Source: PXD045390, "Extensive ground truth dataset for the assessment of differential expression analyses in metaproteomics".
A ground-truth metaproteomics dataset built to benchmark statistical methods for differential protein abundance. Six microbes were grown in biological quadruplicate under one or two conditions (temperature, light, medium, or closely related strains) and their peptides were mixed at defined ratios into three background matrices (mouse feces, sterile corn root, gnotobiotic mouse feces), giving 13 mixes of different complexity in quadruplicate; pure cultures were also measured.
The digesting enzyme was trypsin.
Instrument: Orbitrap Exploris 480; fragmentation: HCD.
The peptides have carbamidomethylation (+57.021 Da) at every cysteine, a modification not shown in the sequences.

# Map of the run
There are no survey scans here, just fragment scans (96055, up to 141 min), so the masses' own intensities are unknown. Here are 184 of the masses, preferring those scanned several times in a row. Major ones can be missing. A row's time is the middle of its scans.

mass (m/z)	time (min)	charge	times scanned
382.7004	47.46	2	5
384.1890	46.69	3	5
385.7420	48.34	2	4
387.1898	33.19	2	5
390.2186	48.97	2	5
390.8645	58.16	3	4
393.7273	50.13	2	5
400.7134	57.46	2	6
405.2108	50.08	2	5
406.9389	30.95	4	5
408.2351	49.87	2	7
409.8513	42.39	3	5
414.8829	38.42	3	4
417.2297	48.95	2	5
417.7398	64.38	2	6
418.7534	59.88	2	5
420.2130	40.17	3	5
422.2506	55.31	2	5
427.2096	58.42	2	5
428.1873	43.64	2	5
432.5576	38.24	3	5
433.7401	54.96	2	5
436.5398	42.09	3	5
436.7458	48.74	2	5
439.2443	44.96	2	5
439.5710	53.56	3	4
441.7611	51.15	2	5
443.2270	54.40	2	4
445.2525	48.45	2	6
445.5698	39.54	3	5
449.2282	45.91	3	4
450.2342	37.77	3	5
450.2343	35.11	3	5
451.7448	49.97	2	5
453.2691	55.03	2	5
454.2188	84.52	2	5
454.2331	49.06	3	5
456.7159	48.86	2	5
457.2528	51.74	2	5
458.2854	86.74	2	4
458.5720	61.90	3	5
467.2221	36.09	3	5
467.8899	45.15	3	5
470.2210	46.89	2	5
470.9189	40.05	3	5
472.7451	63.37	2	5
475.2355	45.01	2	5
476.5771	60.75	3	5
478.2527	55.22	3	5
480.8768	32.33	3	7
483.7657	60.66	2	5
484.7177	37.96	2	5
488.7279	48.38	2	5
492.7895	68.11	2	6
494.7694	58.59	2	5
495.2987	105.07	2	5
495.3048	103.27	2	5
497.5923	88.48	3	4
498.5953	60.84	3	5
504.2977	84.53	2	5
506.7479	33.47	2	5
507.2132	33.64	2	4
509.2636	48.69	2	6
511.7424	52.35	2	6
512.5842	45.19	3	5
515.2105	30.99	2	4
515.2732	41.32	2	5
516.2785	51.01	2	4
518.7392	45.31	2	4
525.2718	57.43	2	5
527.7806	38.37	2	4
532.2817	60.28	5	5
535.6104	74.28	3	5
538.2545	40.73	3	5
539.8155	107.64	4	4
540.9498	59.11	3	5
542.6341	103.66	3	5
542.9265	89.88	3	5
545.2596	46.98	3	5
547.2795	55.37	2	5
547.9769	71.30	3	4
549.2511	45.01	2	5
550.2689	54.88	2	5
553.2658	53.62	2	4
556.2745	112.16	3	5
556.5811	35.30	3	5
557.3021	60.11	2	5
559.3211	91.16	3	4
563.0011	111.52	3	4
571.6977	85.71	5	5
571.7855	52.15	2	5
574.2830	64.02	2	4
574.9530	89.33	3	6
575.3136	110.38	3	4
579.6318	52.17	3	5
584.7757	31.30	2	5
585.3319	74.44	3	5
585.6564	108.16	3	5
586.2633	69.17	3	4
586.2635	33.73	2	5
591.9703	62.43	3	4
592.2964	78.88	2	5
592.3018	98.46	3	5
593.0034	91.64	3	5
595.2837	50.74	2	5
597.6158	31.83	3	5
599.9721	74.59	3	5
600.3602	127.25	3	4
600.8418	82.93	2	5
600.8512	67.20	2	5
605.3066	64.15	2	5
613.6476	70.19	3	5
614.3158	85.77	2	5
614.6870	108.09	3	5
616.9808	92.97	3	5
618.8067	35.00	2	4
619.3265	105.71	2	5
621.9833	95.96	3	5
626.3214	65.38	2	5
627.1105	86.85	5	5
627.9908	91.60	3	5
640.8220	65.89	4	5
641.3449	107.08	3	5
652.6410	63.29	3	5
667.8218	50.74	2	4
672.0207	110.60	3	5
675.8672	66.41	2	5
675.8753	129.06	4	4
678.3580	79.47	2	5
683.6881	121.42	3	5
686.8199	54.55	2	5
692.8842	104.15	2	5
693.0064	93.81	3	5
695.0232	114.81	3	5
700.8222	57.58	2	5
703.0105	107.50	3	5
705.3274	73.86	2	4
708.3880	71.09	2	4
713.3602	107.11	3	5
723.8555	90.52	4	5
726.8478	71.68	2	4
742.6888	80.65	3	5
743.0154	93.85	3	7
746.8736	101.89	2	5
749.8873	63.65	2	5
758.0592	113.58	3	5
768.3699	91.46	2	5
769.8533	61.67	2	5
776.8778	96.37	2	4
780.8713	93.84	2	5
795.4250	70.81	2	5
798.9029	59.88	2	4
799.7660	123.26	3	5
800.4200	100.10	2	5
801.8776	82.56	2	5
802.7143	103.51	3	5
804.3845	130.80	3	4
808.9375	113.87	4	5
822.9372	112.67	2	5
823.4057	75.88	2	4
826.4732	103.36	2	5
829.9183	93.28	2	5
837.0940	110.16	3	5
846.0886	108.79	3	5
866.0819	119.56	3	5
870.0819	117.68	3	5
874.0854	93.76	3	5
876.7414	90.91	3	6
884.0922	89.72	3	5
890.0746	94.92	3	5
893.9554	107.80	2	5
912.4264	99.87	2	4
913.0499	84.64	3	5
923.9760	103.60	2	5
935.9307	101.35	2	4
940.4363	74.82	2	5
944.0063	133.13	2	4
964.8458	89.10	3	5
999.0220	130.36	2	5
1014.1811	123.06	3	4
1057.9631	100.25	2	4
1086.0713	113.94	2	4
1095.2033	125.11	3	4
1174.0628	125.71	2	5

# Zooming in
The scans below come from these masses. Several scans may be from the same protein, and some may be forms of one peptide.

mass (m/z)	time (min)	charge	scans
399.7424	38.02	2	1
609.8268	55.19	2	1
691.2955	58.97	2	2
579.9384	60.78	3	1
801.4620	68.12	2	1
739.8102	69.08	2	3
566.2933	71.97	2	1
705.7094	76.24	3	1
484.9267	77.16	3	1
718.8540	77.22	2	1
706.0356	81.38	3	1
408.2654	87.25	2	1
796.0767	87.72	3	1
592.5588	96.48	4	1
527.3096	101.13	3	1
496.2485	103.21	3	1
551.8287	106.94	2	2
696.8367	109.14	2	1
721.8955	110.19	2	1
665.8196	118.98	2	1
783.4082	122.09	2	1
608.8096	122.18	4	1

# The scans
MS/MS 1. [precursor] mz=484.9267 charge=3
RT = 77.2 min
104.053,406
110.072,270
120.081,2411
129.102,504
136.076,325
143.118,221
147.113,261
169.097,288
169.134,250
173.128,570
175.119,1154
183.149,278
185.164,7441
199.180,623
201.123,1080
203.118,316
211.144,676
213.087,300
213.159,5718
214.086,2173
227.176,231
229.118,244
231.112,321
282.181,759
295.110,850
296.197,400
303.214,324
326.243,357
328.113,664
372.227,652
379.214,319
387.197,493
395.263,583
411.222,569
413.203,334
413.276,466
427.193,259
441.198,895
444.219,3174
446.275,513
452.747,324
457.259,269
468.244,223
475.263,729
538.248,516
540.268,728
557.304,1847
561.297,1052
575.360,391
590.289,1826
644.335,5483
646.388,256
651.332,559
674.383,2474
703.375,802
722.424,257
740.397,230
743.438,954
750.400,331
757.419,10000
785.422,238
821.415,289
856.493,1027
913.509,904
Peak annotations:
m/z 147.113: y1 +K
m/z 303.214: y2 +R
m/z 475.263: y4 +GD
m/z 590.289: y5 +D
m/z 703.375: y6 +I
m/z 913.509: y8 +PL
m/z 457.259: y8(2+)
m/z 540.268: b5
m/z 750.400: b7 +PL
m/z 129.102: y1-H2O
m/z 169.134: a2
Sequences that fit: {"VPDDLPLIDGDRK": 0.90}
Source protein: DUF72 domain-containing protein (RL2396, Q1MGN3, Rhizobium johnstonii)
Another precursor seems to contribute: IVISLGPDR, 2+, precursor 485.29. Ions: y1 175.119, b2 213.159, b3 326.243, y3 387.197, b4 413.276, y4 444.219, y5 557.304, y6 644.335, y7 757.419, y8 856.493

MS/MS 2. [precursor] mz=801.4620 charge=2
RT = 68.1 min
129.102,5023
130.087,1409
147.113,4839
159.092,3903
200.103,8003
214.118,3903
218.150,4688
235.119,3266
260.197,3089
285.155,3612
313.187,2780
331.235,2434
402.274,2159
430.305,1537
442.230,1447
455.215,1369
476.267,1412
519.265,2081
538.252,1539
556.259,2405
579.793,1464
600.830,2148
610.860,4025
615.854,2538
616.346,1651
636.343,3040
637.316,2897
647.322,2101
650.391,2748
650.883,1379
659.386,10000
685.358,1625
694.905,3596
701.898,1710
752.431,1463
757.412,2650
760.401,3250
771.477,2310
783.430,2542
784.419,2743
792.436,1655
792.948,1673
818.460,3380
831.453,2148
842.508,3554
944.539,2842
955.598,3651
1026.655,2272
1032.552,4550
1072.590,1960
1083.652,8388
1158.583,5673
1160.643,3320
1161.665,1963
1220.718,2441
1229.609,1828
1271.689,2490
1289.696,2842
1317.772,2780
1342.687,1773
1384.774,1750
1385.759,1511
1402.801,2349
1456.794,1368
Peak annotations:
m/z 147.113: y1 +K
m/z 218.150: y2 +A
m/z 331.235: y3 +L
m/z 402.274: y4 +A
m/z 771.477: y7 +LQQ
m/z 842.508: y8 +A
m/z 955.598: y9 +I
m/z 1083.652: y11 +GA
m/z 1220.718: y12 +H
m/z 610.860: y12(2+)
m/z 1317.772: y13 +P
m/z 659.386: y13(2+)
m/z 694.905: y14(2+) +A
m/z 214.118: b2 +VN
m/z 285.155: b3 +A
m/z 519.265: b5 +PH
m/z 647.322: b7 +GA
m/z 760.401: b8 +I
m/z 831.453: b9 +A
m/z 944.539: b10 +L
m/z 1072.590: b11 +Q
m/z 600.830: b12(2+) +Q
m/z 1271.689: b13 +A
m/z 636.343: b13(2+)
m/z 1384.774: b14 +L
m/z 129.102: y1-H2O
m/z 130.087: y1-NH3
m/z 650.883: y13-NH3(2+)
m/z 792.948: parent-NH3(2+)
m/z 235.119: internal PH
Sequences that fit: {"VNAPHGAIALQQALAK": 0.99}
Source protein: DUF72 domain-containing protein (RL2396, Q1MGN3, Rhizobium johnstonii)
Another precursor seems to contribute: AQLEKDVSATEGILK, 2+, precursor 801.44. Ions: b2 200.103, y2 260.197, b3 313.187, y4 430.305, b4 442.230, b7 784.419, y8 818.460, y10 1032.552, b12 1229.609, y12 1289.696, b13 1342.687

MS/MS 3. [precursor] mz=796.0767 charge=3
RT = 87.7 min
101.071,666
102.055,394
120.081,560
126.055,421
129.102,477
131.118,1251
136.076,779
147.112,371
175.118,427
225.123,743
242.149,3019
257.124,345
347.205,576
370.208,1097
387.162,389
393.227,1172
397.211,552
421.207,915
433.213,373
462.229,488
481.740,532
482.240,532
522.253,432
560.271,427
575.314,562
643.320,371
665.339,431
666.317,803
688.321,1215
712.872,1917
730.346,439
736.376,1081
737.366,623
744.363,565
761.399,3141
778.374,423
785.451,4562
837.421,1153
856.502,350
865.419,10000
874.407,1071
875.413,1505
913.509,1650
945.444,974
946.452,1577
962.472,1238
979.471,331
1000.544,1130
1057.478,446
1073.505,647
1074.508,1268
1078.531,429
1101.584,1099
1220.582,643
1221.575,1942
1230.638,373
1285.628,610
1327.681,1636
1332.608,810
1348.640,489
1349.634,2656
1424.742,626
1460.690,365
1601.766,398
Peak annotations:
m/z 175.118: y1 +R
m/z 347.205: y3 +TA
m/z 462.229: y4 +D
m/z 575.314: y5 +I
m/z 785.451: y7 +PL
m/z 393.227: y7(2+)
m/z 913.509: y9 +GA
m/z 1000.544: y10 +S
m/z 1101.584: y11 +T
m/z 1230.638: y12 +E
m/z 1327.681: y13 +P
m/z 1424.742: y14 +P
m/z 712.872: y14(2+)
m/z 761.399: y15(2+) +P
m/z 665.339: b5
m/z 736.376: b6 +A
m/z 865.419: b7 +E
m/z 433.213: b7(2+)
m/z 962.472: b8 +P
m/z 481.740: b8(2+)
m/z 1285.628: b11 +PPE
m/z 643.320: b11(2+)
m/z 1601.766: b15
m/z 945.444: b8-NH3
m/z 837.421: a7
m/z 421.207: internal EPPP
m/z 522.253: internal PPPET
m/z 102.055: immonium E
m/z 120.081: immonium F
m/z 136.076: immonium Y
m/z 482.240: b8(2+)+i
Sequences that fit: {"RFPTYAEPPPETSGAPLIDTAR": 0.99}
Source protein: Uncharacterized protein (RL3531, Q1MDF8, Rhizobium johnstonii)
Another precursor seems to contribute: IQQFQAWGAYSYK, 2+, precursor 795.39. Ions: y1 147.112, b2 242.149, b3 370.208, y3 397.211, y4 560.271, y7 874.407, y9 1073.505, y11 1348.640

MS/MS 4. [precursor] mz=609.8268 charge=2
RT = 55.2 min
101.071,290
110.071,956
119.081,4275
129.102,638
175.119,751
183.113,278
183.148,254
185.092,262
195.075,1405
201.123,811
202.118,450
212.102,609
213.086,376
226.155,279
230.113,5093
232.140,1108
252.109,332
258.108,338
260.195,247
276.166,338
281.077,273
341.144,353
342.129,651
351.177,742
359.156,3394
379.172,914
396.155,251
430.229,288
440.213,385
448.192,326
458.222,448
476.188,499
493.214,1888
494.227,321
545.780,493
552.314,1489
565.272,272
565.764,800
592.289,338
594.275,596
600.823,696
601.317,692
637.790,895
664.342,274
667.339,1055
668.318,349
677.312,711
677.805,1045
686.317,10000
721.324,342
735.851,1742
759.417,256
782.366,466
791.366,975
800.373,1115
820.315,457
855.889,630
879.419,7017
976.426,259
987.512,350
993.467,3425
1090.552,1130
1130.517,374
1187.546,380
Peak annotations: none
Sequences that fit: unassigned
Part of the spectrum fits: TQEVPSGHNPDDYITR, 3+, precursor 610.29. Ions: y1 175.119, b2 230.113, y2 276.166, b3 359.156, b4 458.222, y4 552.314, y5 667.339, y6 782.366, y7 879.419, y8 993.467, y9 1130.517, y10 1187.546

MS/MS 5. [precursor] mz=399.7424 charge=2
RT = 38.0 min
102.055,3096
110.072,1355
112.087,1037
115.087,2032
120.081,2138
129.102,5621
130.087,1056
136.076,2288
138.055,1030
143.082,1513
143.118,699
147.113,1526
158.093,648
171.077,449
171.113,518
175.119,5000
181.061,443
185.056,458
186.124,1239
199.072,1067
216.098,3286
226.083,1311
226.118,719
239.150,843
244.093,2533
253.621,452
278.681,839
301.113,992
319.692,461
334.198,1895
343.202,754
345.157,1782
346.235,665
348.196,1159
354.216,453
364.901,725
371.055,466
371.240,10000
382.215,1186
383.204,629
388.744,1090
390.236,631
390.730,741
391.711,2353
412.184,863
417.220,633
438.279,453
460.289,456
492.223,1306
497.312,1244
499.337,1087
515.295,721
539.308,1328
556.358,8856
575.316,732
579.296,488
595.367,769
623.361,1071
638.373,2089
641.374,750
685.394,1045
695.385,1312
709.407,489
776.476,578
Peak annotations: none
Sequences that fit: none found

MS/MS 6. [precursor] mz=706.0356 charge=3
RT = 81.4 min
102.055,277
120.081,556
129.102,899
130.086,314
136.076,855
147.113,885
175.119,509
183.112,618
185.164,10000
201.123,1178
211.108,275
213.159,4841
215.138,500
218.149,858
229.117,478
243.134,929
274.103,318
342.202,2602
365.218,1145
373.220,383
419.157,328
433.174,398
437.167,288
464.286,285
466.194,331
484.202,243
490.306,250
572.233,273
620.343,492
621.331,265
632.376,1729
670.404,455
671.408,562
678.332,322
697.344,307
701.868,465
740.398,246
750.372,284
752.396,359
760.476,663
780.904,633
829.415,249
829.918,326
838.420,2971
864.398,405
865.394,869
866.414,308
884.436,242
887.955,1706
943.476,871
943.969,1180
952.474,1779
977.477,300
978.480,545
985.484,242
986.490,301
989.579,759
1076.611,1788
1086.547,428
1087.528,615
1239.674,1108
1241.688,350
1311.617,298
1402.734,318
Peak annotations:
m/z 147.113: y1 +K
m/z 218.149: y2 +A
m/z 365.218: y3 +F
m/z 183.112: y3(2+)
m/z 464.286: y4 +V
m/z 632.376: y6 +PA
m/z 760.476: y7 +K
m/z 989.579: y9 +TQ
m/z 1076.611: y10 +S
m/z 1239.674: y11 +Y
m/z 620.343: y11(2+)
m/z 1402.734: y12 +Y
m/z 701.868: y12(2+)
m/z 752.396: y13(2+) +T
m/z 780.904: y14(2+) +G
m/z 838.420: y15(2+) +N(+0.98)
m/z 887.955: y16(2+) +V
m/z 952.474: y17(2+) +E
m/z 213.159: b2 +VI
m/z 342.202: b3 +E
m/z 129.102: y1-H2O
m/z 130.086: y1-NH3
m/z 201.123: y2-NH3
m/z 829.415: y15-H2O(2+)
m/z 943.476: y17-H2O(2+)
m/z 943.969: y17-NH3(2+)
m/z 697.344: b7-NH3
m/z 185.164: a2
m/z 211.108: internal EV-H2O
m/z 215.138: internal IE-CO
m/z 229.117: internal EV
m/z 243.134: internal IE
m/z 274.103: internal N(+0.98)GT
m/z 437.167: internal N(+0.98)GTY
m/z 102.055: immonium E
m/z 120.081: immonium F
m/z 136.076: immonium Y
m/z 829.918: y15-H2O(2+)+i
Sequences that fit: {"VIEVN(+0.98)GTYYSTQKPAVFAK": 0.99}
Source protein: DUF72 domain-containing protein (RL2396, Q1MGN3, Rhizobium johnstonii)

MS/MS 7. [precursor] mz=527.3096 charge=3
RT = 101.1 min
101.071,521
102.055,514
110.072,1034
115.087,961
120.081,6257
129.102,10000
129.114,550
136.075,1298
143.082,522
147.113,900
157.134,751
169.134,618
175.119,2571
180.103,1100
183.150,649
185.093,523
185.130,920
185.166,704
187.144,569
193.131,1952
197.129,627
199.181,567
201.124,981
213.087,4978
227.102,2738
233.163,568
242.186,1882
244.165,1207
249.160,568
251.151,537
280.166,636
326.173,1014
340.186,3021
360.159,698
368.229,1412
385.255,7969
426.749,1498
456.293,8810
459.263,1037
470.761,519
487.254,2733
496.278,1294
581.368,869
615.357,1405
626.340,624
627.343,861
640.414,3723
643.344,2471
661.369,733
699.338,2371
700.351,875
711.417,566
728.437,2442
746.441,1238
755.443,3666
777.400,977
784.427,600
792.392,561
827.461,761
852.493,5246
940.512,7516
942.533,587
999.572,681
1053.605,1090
Peak annotations:
m/z 175.119: y1 +R
m/z 385.255: y3 +PI
m/z 193.131: y3(2+)
m/z 456.293: y4 +A
m/z 640.414: y6 +IA
m/z 755.443: y7 +D
m/z 852.493: y8 +P
m/z 426.749: y8(2+)
m/z 999.572: y9 +F
m/z 242.186: b2 +IK
m/z 581.368: b5 +PEL
m/z 728.437: b6 +F
m/z 940.512: b8 +PD
m/z 470.761: b8(2+)
m/z 1053.605: b9 +I
m/z 368.229: y3-NH3
m/z 661.369: y12-NH3(2+)
m/z 711.417: b6-NH3
m/z 115.087: internal AA-CO
m/z 143.082: internal AA
m/z 157.134: internal IA-CO
m/z 185.093: internal PD-CO
m/z 185.130: internal IA
m/z 213.087: internal PD
m/z 227.102: internal PE
m/z 326.173: internal PDI
m/z 340.186: internal PEL
m/z 487.254: internal PELF
m/z 699.338: internal PELFPD
m/z 102.055: immonium E
m/z 120.081: immonium F
m/z 129.114: immonium R
Sequences that fit: {"IKPELFPDIAAPIR": 0.99}
Source protein: Uncharacterized protein (RL3531, Q1MDF8, Rhizobium johnstonii)

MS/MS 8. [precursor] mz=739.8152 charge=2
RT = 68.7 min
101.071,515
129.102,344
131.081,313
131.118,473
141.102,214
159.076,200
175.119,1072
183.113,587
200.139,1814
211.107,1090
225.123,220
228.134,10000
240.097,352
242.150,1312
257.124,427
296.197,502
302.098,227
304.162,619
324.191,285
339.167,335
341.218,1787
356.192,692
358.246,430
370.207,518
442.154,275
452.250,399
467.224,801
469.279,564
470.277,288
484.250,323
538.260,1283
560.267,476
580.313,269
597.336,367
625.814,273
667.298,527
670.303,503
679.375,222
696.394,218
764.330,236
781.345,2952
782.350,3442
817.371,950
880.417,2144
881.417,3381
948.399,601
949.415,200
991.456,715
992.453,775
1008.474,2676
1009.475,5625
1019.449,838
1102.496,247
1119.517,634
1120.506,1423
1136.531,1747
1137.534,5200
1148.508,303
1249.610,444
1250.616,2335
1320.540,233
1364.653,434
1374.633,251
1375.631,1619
Peak annotations: none
Sequences that fit: not identified

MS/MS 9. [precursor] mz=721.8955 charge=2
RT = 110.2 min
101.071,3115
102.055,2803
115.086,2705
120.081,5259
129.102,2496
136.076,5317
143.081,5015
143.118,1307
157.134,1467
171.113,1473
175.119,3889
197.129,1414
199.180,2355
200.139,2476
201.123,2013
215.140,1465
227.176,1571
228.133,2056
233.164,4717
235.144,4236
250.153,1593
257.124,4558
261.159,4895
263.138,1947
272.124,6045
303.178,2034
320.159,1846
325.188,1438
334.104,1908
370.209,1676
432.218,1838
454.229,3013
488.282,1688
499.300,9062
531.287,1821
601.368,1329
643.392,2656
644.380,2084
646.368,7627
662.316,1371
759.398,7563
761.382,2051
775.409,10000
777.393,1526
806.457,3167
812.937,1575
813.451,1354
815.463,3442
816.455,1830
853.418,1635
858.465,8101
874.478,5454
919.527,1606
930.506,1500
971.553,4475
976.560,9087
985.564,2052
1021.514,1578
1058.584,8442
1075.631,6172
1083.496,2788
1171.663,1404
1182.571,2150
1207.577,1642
Peak annotations:
m/z 175.119: y1 +R
m/z 303.178: y2 +Q
m/z 432.218: y3 +E
m/z 531.287: y4 +V
m/z 644.380: y5 +I
m/z 759.398: y6 +D
m/z 858.465: y7 +V
m/z 971.553: y8 +L
m/z 1058.584: y9 +S
m/z 1171.663: y10 +L
m/z 143.081: b2 +AA
m/z 272.124: b3 +E
m/z 454.229: b5-H2O
m/z 115.086: a2
m/z 101.071: immonium Q
m/z 102.055: immonium E
Sequences that fit: {"AAELSLVDIVEQR": 0.99}
Source protein: Uncharacterized protein (RL3531, Q1MDF8, Rhizobium johnstonii)
Another precursor seems to contribute: LGDGNGLDVIEAIR, 2+, precursor 721.39. Ions: b2 171.113, y4 488.282, y5 601.368, y7 815.463, y9 985.564

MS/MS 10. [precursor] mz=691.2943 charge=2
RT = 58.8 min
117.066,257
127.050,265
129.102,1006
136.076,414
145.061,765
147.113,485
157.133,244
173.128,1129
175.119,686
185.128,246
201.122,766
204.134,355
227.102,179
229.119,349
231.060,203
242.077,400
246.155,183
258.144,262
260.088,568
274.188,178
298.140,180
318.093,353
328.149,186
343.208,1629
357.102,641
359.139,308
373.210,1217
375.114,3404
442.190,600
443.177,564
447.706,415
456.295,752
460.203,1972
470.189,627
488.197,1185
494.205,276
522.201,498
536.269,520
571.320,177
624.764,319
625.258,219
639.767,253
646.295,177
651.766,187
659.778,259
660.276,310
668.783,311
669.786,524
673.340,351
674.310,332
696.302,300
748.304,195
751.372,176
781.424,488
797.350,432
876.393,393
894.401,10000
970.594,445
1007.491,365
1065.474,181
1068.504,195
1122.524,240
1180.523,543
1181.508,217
Peak annotations:
m/z 147.113: y1 +K
m/z 373.210: y3 +PE
m/z 536.269: y4 +Y
m/z 696.302: y5 +C
m/z 797.350: y6 +T
m/z 894.401: y7 +P
m/z 447.706: y7(2+)
m/z 1007.491: y8 +I
m/z 1122.524: y9 +D
m/z 145.061: b2 +GS
m/z 260.088: b3 +D
m/z 375.114: b4 +D
m/z 488.197: b5 +I
m/z 129.102: y1-H2O
m/z 258.144: y2-H2O
m/z 876.393: y7-H2O
m/z 127.050: b2-H2O
m/z 242.077: b3-H2O
m/z 357.102: b4-H2O
m/z 470.189: b5-H2O
m/z 117.066: a2
m/z 460.203: a5
m/z 201.122: internal DI-CO
m/z 227.102: internal PE
m/z 229.119: internal DI
m/z 231.060: internal DD
m/z 318.093: internal SDD
m/z 359.139: internal PTC
m/z 522.201: internal PTCY
m/z 136.076: immonium Y
Sequences that fit: {"GSDDIPTCYPEK": 0.90}
Source protein: DUF72 domain-containing protein (RL2396, Q1MGN3, Rhizobium johnstonii)

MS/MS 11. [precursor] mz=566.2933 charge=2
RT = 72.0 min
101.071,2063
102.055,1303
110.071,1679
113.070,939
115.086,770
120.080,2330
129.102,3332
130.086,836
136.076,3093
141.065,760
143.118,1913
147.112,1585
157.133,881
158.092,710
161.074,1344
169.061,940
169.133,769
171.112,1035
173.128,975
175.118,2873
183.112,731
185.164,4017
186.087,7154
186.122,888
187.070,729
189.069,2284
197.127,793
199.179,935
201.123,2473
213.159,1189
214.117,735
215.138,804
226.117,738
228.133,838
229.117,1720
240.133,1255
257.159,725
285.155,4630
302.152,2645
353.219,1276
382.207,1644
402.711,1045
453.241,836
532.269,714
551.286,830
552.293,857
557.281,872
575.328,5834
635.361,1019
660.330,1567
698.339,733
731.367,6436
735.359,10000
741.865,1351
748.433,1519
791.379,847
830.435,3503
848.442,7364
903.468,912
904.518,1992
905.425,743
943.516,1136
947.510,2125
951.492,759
Peak annotations:
m/z 175.118: y1 +R
m/z 532.269: y4 +DLE
m/z 660.330: y5 +Q
m/z 731.367: y6 +A
m/z 830.435: y7 +V
m/z 943.516: y8 +L
m/z 189.069: b2 +GM
m/z 302.152: b3 +L
m/z 158.092: y1-NH3
m/z 161.074: a2
m/z 101.071: immonium Q
m/z 102.055: immonium E
Sequences that fit: {"GMLVAQDLER": 0.99}
Source protein: Uncharacterized protein (RL3531, Q1MDF8, Rhizobium johnstonii)
Another precursor seems to contribute: ANVICPGFVR, 2+, precursor 566.80. Ions: b2 186.087, b3 285.155, y5 575.328, y6 735.359, y7 848.442, y8 947.510

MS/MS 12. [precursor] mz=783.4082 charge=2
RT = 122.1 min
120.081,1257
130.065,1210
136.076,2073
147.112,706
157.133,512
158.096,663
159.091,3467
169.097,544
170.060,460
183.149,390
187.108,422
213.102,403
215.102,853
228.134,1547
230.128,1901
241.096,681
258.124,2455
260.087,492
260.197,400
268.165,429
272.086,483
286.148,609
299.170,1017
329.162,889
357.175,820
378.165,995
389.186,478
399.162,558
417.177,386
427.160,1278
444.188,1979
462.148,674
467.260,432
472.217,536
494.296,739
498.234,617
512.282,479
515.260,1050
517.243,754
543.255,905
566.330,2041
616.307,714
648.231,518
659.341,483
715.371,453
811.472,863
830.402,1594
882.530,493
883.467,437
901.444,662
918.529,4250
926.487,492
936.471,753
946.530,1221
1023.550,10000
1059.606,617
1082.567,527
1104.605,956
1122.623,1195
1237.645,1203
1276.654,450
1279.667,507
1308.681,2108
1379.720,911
Peak annotations:
m/z 147.112: y1 +K
m/z 260.197: y2 +L
m/z 494.296: y4 +FS
m/z 811.472: y7 +GFI
m/z 1023.550: y9 +PD
m/z 512.282: y9(2+)
m/z 1122.623: y10 +V
m/z 1237.645: y11 +D
m/z 1308.681: y12 +A
m/z 1379.720: y13 +A
m/z 258.124: b2 +WA
m/z 329.162: b3 +A
m/z 444.188: b4 +D
m/z 543.255: b5 +V
m/z 1104.605: y10-H2O
m/z 230.128: a2
m/z 515.260: a5
m/z 187.108: internal DV-CO
m/z 215.102: internal DV
m/z 357.175: internal AADV
m/z 417.177: internal PDGF
m/z 120.081: immonium F
m/z 159.091: immonium W
Sequences that fit: {"WAADVPDGFIFSLK": 0.99}
Source protein: DUF72 domain-containing protein (RL2396, Q1MGN3, Rhizobium johnstonii)

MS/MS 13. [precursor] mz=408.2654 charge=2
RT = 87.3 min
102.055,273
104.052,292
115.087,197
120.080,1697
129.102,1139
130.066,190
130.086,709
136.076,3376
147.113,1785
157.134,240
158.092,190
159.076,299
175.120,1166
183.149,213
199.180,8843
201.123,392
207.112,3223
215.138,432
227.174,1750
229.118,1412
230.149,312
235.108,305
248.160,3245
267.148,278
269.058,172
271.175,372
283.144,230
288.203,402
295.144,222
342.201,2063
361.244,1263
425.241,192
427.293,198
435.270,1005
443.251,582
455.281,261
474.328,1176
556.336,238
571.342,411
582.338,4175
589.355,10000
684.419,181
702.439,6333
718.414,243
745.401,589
Peak annotations:
m/z 147.113: y1 +K
m/z 248.160: y2 +T
m/z 361.244: y3 +L
m/z 474.328: y4 +L
m/z 589.355: y5 +D
m/z 702.439: y6 +L
m/z 227.174: b2 +LL
m/z 342.201: b3 +D
m/z 455.281: b4 +L
m/z 129.102: y1-H2O
m/z 130.086: y1-NH3
m/z 230.149: y2-H2O
m/z 571.342: y5-H2O
m/z 199.180: a2
m/z 427.293: a4
m/z 201.123: internal LD-CO
m/z 215.138: internal LT
m/z 229.118: internal LD
m/z 443.251: internal DLLT
Sequences that fit: {"LLDLLTK": 0.98}
Source protein: Uncharacterized protein (RL3531, Q1MDF8, Rhizobium johnstonii)

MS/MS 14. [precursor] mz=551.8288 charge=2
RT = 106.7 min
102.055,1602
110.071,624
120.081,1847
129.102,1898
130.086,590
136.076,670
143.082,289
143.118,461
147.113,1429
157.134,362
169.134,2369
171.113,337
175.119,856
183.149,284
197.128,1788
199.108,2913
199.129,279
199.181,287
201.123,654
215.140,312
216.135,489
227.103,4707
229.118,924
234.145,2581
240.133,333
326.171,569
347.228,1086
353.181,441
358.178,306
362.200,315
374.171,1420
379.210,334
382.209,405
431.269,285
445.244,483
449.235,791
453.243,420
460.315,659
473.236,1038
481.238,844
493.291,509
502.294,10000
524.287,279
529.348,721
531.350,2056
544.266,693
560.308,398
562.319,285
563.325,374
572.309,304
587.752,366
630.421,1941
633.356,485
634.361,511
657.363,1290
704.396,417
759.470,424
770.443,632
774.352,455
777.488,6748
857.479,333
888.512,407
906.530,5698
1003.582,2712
Peak annotations:
m/z 147.113: y1 +K
m/z 234.145: y2 +S
m/z 347.228: y3 +L
m/z 460.315: y4 +L
m/z 531.350: y5 +A
m/z 630.421: y6 +V
m/z 777.488: y7 +F
m/z 906.530: y8 +E
m/z 1003.582: y9 +P
m/z 502.294: y9(2+)
m/z 197.128: b2 +VP
m/z 326.171: b3 +E
m/z 473.236: b4 +F
m/z 572.309: b5 +V
m/z 129.102: y1-H2O
m/z 130.086: y1-NH3
m/z 216.135: y2-H2O
m/z 759.470: y7-H2O
m/z 888.512: y8-H2O
m/z 493.291: y9-H2O(2+)
m/z 169.134: a2
m/z 445.244: a4
m/z 143.118: internal VA-CO
m/z 171.113: internal VA
m/z 199.108: internal PE-CO
m/z 201.123: internal LS
m/z 227.103: internal PE
m/z 374.171: internal PEF
m/z 431.269: internal FVAL
m/z 657.363: internal PEFVAL
m/z 102.055: immonium E
m/z 120.081: immonium F
Sequences that fit: {"VPEFVALLSK": 0.99}
Source protein: DUF72 domain-containing protein (RL2396, Q1MGN3, Rhizobium johnstonii)
Another precursor seems to contribute: LDAEKELFAAISGASK, 3+, precursor 550.63. Ions: b2 229.118, y4 362.200, y5 449.235, y6 562.319, y7 633.356, y8 704.396

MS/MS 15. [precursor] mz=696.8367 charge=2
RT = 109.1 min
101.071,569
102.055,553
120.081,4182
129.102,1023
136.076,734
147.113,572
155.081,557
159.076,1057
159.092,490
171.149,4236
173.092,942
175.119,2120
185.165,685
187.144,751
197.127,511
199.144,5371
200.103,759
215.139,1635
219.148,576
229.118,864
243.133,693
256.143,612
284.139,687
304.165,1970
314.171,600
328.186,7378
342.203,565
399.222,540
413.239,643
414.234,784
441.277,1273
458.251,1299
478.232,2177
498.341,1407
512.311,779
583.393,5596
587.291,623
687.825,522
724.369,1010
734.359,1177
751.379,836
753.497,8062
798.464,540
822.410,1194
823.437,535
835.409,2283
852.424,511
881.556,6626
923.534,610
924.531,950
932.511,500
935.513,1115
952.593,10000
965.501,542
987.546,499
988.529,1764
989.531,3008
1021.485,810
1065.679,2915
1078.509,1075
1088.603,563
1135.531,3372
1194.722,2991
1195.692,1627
Peak annotations:
m/z 175.119: y1 +R
m/z 458.251: y3 +PW
m/z 587.291: y4 +E
m/z 734.359: y5 +F
m/z 835.409: y6 +T
m/z 1021.485: y7 +W
m/z 1078.509: y8 +G
m/z 1135.531: y9 +G
m/z 159.076: b2 +TG
m/z 102.055: immonium E
m/z 120.081: immonium F
m/z 159.092: immonium W
Sequences that fit: {"TGVGGWTFEPWR": 0.99}
Source protein: DUF72 domain-containing protein (RL2396, Q1MGN3, Rhizobium johnstonii)
Another precursor seems to contribute: VVEIAQGLPVLVR, 2+, precursor 696.93. Ions: b2 199.144, b3 328.186, b5 512.311, y5 583.393, y7 753.497, y8 881.556, y9 952.593, y10 1065.679, y11 1194.722

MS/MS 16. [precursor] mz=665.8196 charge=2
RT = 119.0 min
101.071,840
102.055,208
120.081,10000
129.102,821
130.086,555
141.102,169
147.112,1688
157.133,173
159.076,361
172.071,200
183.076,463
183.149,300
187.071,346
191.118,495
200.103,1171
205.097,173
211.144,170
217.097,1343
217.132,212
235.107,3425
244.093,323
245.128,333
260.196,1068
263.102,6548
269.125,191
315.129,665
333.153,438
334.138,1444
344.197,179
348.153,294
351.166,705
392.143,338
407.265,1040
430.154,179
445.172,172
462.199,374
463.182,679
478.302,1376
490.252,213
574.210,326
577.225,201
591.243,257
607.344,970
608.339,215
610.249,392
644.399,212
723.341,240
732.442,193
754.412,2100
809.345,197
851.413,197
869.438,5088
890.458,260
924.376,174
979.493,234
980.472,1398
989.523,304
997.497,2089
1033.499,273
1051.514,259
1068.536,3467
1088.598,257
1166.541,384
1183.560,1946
Peak annotations:
m/z 147.112: y1 +K
m/z 260.196: y2 +L
m/z 407.265: y3 +F
m/z 478.302: y4 +A
m/z 607.344: y5 +E
m/z 754.412: y6 +F
m/z 869.438: y7 +D
m/z 997.497: y8 +Q
m/z 1068.536: y9 +A
m/z 1183.560: y10 +D
m/z 263.102: b2 +FD
m/z 334.138: b3 +A
m/z 462.199: b4 +Q
m/z 577.225: b5 +D
m/z 924.376: b8 +FEA
m/z 129.102: y1-H2O
m/z 130.086: y1-NH3
m/z 979.493: y8-H2O
m/z 980.472: y8-NH3
m/z 1051.514: y9-NH3
m/z 1166.541: y10-NH3
m/z 445.172: b4-NH3
m/z 235.107: a2
m/z 159.076: internal DA-CO
m/z 187.071: internal DA
m/z 200.103: internal AQ
m/z 244.093: internal QD
m/z 315.129: internal DAQ
m/z 348.153: internal FEA
m/z 392.143: internal DFE
m/z 430.154: internal DAQD
m/z 463.182: internal DFEA
m/z 101.071: immonium Q
m/z 102.055: immonium E
m/z 120.081: immonium F
Sequences that fit: {"FDAQDFEAFLK": 0.99}
Source protein: DUF72 domain-containing protein (RL2396, Q1MGN3, Rhizobium johnstonii)

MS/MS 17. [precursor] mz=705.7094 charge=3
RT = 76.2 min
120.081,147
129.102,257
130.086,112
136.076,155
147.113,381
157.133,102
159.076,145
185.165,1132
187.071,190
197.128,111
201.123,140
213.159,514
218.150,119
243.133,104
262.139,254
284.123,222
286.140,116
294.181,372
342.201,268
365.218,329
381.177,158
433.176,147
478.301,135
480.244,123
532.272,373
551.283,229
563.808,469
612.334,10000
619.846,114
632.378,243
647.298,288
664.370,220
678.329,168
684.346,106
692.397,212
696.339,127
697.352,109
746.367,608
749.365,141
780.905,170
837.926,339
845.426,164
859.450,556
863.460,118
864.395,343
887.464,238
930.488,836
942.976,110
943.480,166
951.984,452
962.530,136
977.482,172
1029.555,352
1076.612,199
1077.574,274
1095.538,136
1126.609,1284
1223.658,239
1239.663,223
Relative to scan 6, the neutral mass is about 0.98 Da lighter. Shared peaks include that scan's b3, y1, y2, y3, y6, y10, y11 and y14(2+). Moved by the same mass, divided by the ion's charge: that scan's y15(2+) to 837.926, y16(2+) to 887.464, y17(2+) to 951.984.
Peak annotations:
m/z 147.113: y1 +K
m/z 218.150: y2 +A
m/z 365.218: y3 +F
m/z 632.378: y6 +PAV
m/z 1076.612: y10
m/z 1239.663: y11 +Y
m/z 780.905: y14(2+) +GTY
m/z 837.926: y15(2+) +N
m/z 887.464: y16(2+) +V
m/z 951.984: y17(2+) +E
m/z 213.159: b2 +VI
m/z 342.201: b3 +E
m/z 612.334: b6 +VNG
m/z 129.102: y1-H2O
m/z 130.086: y1-NH3
m/z 201.123: y2-NH3
m/z 942.976: y17-H2O(2+)
m/z 185.165: a2
m/z 159.076: internal GT
m/z 243.133: internal IE
m/z 120.081: immonium F
m/z 136.076: immonium Y
m/z 943.480: y17-H2O(2+)+i
Sequences that fit: {"VIEVNGTYYSTQKPAVFAK": 0.99}
Source protein: DUF72 domain-containing protein (RL2396, Q1MGN3, Rhizobium johnstonii)
Another precursor seems to contribute: ADPPVAIVDGNVDK, 2+, precursor 705.37. Ions: b2 187.071, y2 262.139, b3 284.123, b4 381.177, b5 480.244, y5 532.272, b6 551.283, y6 647.298, b7 664.370, y7 746.367, y8 859.450, y9 930.488, y10 1029.555, y11 1126.609, y12 1223.658

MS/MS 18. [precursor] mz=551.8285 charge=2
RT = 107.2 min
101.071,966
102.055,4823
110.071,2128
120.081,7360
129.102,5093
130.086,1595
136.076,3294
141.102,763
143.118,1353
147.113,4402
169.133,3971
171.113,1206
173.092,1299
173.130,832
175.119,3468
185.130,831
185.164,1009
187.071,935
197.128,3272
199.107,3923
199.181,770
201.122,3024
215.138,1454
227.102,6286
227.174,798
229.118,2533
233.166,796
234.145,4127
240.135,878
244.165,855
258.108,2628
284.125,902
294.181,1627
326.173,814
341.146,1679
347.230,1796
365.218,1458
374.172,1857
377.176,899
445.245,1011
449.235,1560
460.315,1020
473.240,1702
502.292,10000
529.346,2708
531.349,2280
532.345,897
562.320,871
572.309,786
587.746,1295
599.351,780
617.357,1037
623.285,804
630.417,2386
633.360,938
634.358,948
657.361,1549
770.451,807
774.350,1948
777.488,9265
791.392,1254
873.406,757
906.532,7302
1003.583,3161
The same precursor as scan 14 and at about the same time. Recurring here: scan 14's y3, y4, y5, y6, y7, y8, y9 and y9(2+).
Peak annotations:
m/z 147.113: y1 +K
m/z 234.145: y2 +S
m/z 347.230: y3 +L
m/z 460.315: y4 +L
m/z 531.349: y5 +A
m/z 630.417: y6 +V
m/z 777.488: y7 +F
m/z 906.532: y8 +E
m/z 1003.583: y9 +P
m/z 502.292: y9(2+)
m/z 197.128: b2 +VP
m/z 326.173: b3 +E
m/z 473.240: b4 +F
m/z 572.309: b5 +V
m/z 129.102: y1-H2O
m/z 130.086: y1-NH3
m/z 169.133: a2
m/z 445.245: a4
m/z 143.118: internal VA-CO
m/z 171.113: internal VA
m/z 173.130: internal LS-CO
m/z 185.130: internal AL
m/z 199.107: internal PE-CO
m/z 199.181: internal LL-CO
m/z 201.122: internal LS
m/z 227.102: internal PE
m/z 227.174: internal LL
m/z 374.172: internal PEF
m/z 657.361: internal PEFVAL
m/z 102.055: immonium E
m/z 120.081: immonium F
Sequences that fit: {"VPEFVALLSK": 0.99}
Source protein: DUF72 domain-containing protein (RL2396, Q1MGN3, Rhizobium johnstonii)

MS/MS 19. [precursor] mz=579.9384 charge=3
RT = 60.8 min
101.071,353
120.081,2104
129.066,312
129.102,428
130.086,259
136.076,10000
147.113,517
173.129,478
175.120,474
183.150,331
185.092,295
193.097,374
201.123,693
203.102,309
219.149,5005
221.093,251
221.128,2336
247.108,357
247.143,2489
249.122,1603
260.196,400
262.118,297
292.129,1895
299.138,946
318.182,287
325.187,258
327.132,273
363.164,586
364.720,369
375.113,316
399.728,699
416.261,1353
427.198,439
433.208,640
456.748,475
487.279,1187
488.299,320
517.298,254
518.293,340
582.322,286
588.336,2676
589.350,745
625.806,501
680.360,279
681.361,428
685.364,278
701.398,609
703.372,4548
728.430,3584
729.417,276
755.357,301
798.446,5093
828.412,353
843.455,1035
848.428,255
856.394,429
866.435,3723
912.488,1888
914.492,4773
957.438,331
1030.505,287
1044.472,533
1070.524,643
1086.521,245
Relative to scan 10, the neutral mass is about 356.22 Da heavier. Recurring here: that scan's b4 and y1. Shifted by that mass, divided by the ion's charge: that scan's y3 to 729.417 (y6 here), y7(2+) to 625.806 (y10(2+) here).
Peak annotations:
m/z 147.113: y1 +K
m/z 260.196: y2 +L
m/z 729.417: y6
m/z 625.806: y10(2+)
m/z 375.113: b4
m/z 129.102: y1-H2O
m/z 130.086: y1-NH3
m/z 136.076: immonium Y
Sequences that fit: {"GSDDIPTCYPEKDLK": 0.50}
Source protein: DUF72 domain-containing protein (RL2396, Q1MGN3, Rhizobium johnstonii), if the peptide is right
Another precursor seems to contribute: AGYYDTAGALR, 2+, precursor 579.28. Ions: b2 129.066, y1 175.120, b3 292.129, y4 416.261, y7 703.372, y8 866.435, y10 1086.521

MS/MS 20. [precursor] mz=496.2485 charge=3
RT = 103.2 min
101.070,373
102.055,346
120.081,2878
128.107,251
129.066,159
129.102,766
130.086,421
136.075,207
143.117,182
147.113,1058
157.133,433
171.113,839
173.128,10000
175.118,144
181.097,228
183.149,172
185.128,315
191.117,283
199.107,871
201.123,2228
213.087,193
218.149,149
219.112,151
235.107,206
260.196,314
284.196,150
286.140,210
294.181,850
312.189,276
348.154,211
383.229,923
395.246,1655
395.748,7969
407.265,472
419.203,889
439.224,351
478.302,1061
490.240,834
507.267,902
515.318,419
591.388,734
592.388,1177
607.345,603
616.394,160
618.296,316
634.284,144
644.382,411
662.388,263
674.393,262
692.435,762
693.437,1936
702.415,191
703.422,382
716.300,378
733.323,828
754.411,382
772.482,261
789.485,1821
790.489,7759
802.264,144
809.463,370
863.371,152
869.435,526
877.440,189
Relative to scan 16, this peptide measures about 156.10 Da heavier. Recurring here: scan 16's y1, y2, y3, y4, y5, y6 and y7. Shifted by that mass: scan 16's b2 to 419.203 (b3 here), b3 to 490.240 (b4 here), b4 to 618.296 (b5 here), b5 to 733.323 (b6 here).
Peak annotations:
m/z 147.113: y1 +K
m/z 260.196: y2 +L
m/z 407.265: y3 +F
m/z 478.302: y4 +A
m/z 607.345: y5 +E
m/z 754.411: y6 +F
m/z 869.435: y7 +D
m/z 419.203: b3 +RFD
m/z 490.240: b4 +A
m/z 618.296: b5 +Q
m/z 733.323: b6 +D
m/z 129.102: y1-H2O
m/z 130.086: y1-NH3
m/z 716.300: b6-NH3
m/z 863.371: b7-NH3
m/z 101.070: immonium Q
m/z 102.055: immonium E
m/z 120.081: immonium F
Sequences that fit: {"RFDAQDFEAFLK": 0.99}
Source protein: DUF72 domain-containing protein (RL2396, Q1MGN3, Rhizobium johnstonii)

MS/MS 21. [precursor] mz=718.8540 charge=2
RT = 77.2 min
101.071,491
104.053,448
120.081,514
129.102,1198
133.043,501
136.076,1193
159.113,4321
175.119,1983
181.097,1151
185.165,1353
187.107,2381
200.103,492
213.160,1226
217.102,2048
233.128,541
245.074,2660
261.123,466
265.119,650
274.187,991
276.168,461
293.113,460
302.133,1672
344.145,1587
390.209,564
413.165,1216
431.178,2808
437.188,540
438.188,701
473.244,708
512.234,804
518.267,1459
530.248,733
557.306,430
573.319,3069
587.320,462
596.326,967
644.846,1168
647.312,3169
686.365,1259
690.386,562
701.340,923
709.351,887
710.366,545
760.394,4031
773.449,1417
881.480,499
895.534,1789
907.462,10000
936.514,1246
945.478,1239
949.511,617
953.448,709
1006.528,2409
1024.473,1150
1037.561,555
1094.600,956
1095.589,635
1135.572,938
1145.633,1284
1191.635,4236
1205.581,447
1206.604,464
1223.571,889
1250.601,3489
Peak annotations:
m/z 175.119: y1 +R
m/z 276.168: y2 +T
m/z 390.209: y3 +N
m/z 518.267: y4 +Q
m/z 647.312: y5 +E
m/z 760.394: y6 +L
m/z 907.462: y7 +F
m/z 1006.528: y8 +V
m/z 1135.572: y9 +E
m/z 1250.601: y10 +D
m/z 187.107: b2 +SV
m/z 302.133: b3 +D
m/z 431.178: b4 +E
m/z 530.248: b5 +V
m/z 413.165: b4-H2O
m/z 512.234: b5-H2O
m/z 159.113: a2
m/z 344.145: internal VDE
m/z 101.071: immonium Q
m/z 120.081: immonium F
Sequences that fit: {"SVDEVFLEQNTR": 0.99}
Source protein: Uncharacterized protein (RL3531, Q1MDF8, Rhizobium johnstonii)

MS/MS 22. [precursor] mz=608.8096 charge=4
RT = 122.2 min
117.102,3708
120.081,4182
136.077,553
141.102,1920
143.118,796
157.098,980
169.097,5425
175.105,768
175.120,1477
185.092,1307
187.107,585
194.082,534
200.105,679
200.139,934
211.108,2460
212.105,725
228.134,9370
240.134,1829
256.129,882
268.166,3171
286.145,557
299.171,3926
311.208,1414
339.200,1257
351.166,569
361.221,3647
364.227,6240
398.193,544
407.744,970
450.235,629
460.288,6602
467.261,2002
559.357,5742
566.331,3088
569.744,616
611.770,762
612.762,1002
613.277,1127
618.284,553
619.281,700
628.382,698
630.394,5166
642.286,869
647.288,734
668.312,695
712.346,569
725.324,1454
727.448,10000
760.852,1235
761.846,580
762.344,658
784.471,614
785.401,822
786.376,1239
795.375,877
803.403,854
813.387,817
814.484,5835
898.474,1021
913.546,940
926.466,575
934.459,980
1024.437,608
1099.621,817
Peak annotations: none
Sequences that fit: not identified

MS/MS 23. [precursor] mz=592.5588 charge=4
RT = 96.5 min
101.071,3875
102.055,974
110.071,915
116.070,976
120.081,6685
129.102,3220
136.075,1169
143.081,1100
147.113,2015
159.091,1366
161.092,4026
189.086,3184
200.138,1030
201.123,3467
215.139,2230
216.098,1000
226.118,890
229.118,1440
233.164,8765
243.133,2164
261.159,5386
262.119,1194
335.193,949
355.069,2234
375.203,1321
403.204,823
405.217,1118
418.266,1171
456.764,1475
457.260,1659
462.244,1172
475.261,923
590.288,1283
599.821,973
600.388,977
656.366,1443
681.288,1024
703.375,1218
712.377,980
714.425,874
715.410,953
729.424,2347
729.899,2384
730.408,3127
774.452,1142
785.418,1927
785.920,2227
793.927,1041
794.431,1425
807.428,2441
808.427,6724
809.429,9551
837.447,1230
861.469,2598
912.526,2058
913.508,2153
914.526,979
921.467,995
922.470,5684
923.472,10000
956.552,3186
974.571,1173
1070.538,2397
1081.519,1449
Relative to scan 1, this peptide measures about 914.45 Da heavier. The peaks in common include scan 1's y1, y4, y5, y6, y8 and y8(2+).
Peak annotations:
m/z 147.113: y1 +K
m/z 475.261: y4 +GDR
m/z 159.091: y4(3+)
m/z 590.288: y5 +D
m/z 703.375: y6 +I
m/z 913.508: y8 +PL
m/z 457.260: y8(2+)
m/z 243.133: b2 +LE
m/z 129.102: y1-H2O
m/z 215.139: a2
m/z 102.055: immonium E
Sequences that fit: {"LETWAEGKVPDDLPLIDGDRK": 0.90}
Source protein: DUF72 domain-containing protein (RL2396, Q1MGN3, Rhizobium johnstonii)
Another precursor seems to contribute: LFNPDFLTSK, 2+, precursor 591.31. Ions: b2 261.159, y3 335.193, b3 375.203, y7 807.428, y8 921.467

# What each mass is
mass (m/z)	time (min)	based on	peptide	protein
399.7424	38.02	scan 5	unlabelled	-
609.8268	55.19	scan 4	unlabelled	-
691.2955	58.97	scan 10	GSDDIPTCYPEK	DUF72 domain-containing protein (Q1MGN3)
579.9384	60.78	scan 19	GSDDIPTCYPEKDLK (uncertain)	DUF72 domain-containing protein (Q1MGN3), if the peptide is right
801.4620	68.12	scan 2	VNAPHGAIALQQALAK	DUF72 domain-containing protein (Q1MGN3)
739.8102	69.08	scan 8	unlabelled	-
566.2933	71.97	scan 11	GMLVAQDLER	Uncharacterized protein (Q1MDF8)
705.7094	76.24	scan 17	VIEVNGTYYSTQKPAVFAK	DUF72 domain-containing protein (Q1MGN3)
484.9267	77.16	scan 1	VPDDLPLIDGDRK	DUF72 domain-containing protein (Q1MGN3)
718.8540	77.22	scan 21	SVDEVFLEQNTR	Uncharacterized protein (Q1MDF8)
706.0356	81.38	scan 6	VIEVN(+0.98)GTYYSTQKPAVFAK	DUF72 domain-containing protein (Q1MGN3)
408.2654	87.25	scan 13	LLDLLTK	Uncharacterized protein (Q1MDF8)
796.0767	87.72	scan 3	RFPTYAEPPPETSGAPLIDTAR	Uncharacterized protein (Q1MDF8)
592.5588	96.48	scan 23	LETWAEGKVPDDLPLIDGDRK	DUF72 domain-containing protein (Q1MGN3)
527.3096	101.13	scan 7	IKPELFPDIAAPIR	Uncharacterized protein (Q1MDF8)
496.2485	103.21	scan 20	RFDAQDFEAFLK	DUF72 domain-containing protein (Q1MGN3)
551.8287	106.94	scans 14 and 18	VPEFVALLSK	DUF72 domain-containing protein (Q1MGN3)
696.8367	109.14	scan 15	TGVGGWTFEPWR	DUF72 domain-containing protein (Q1MGN3)
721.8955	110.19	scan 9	AAELSLVDIVEQR	Uncharacterized protein (Q1MDF8)
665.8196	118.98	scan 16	FDAQDFEAFLK	DUF72 domain-containing protein (Q1MGN3)
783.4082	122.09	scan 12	WAADVPDGFIFSLK	DUF72 domain-containing protein (Q1MGN3)
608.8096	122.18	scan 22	unlabelled	-

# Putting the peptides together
- Scans 1, 2, 6, 10, 12, 14, 15, 16, 17, 18, 20 and 23: 10 peptides of DUF72 domain-containing protein (RL2396, Q1MGN3, Rhizobium johnstonii). These scans cover residues 9-20, 43-75, 120-131, 155-164, 195-206, 215-235 and 253-268 of its 268 residues. Scan 19 may belong here too.
- Scans 3, 7, 9, 11, 13 and 21: 6 peptides of Uncharacterized protein (RL3531, Q1MDF8, Rhizobium johnstonii). These scans cover residues 43-54, 125-131, 152-164, 286-299, 304-313 and 325-346 of its 358 residues.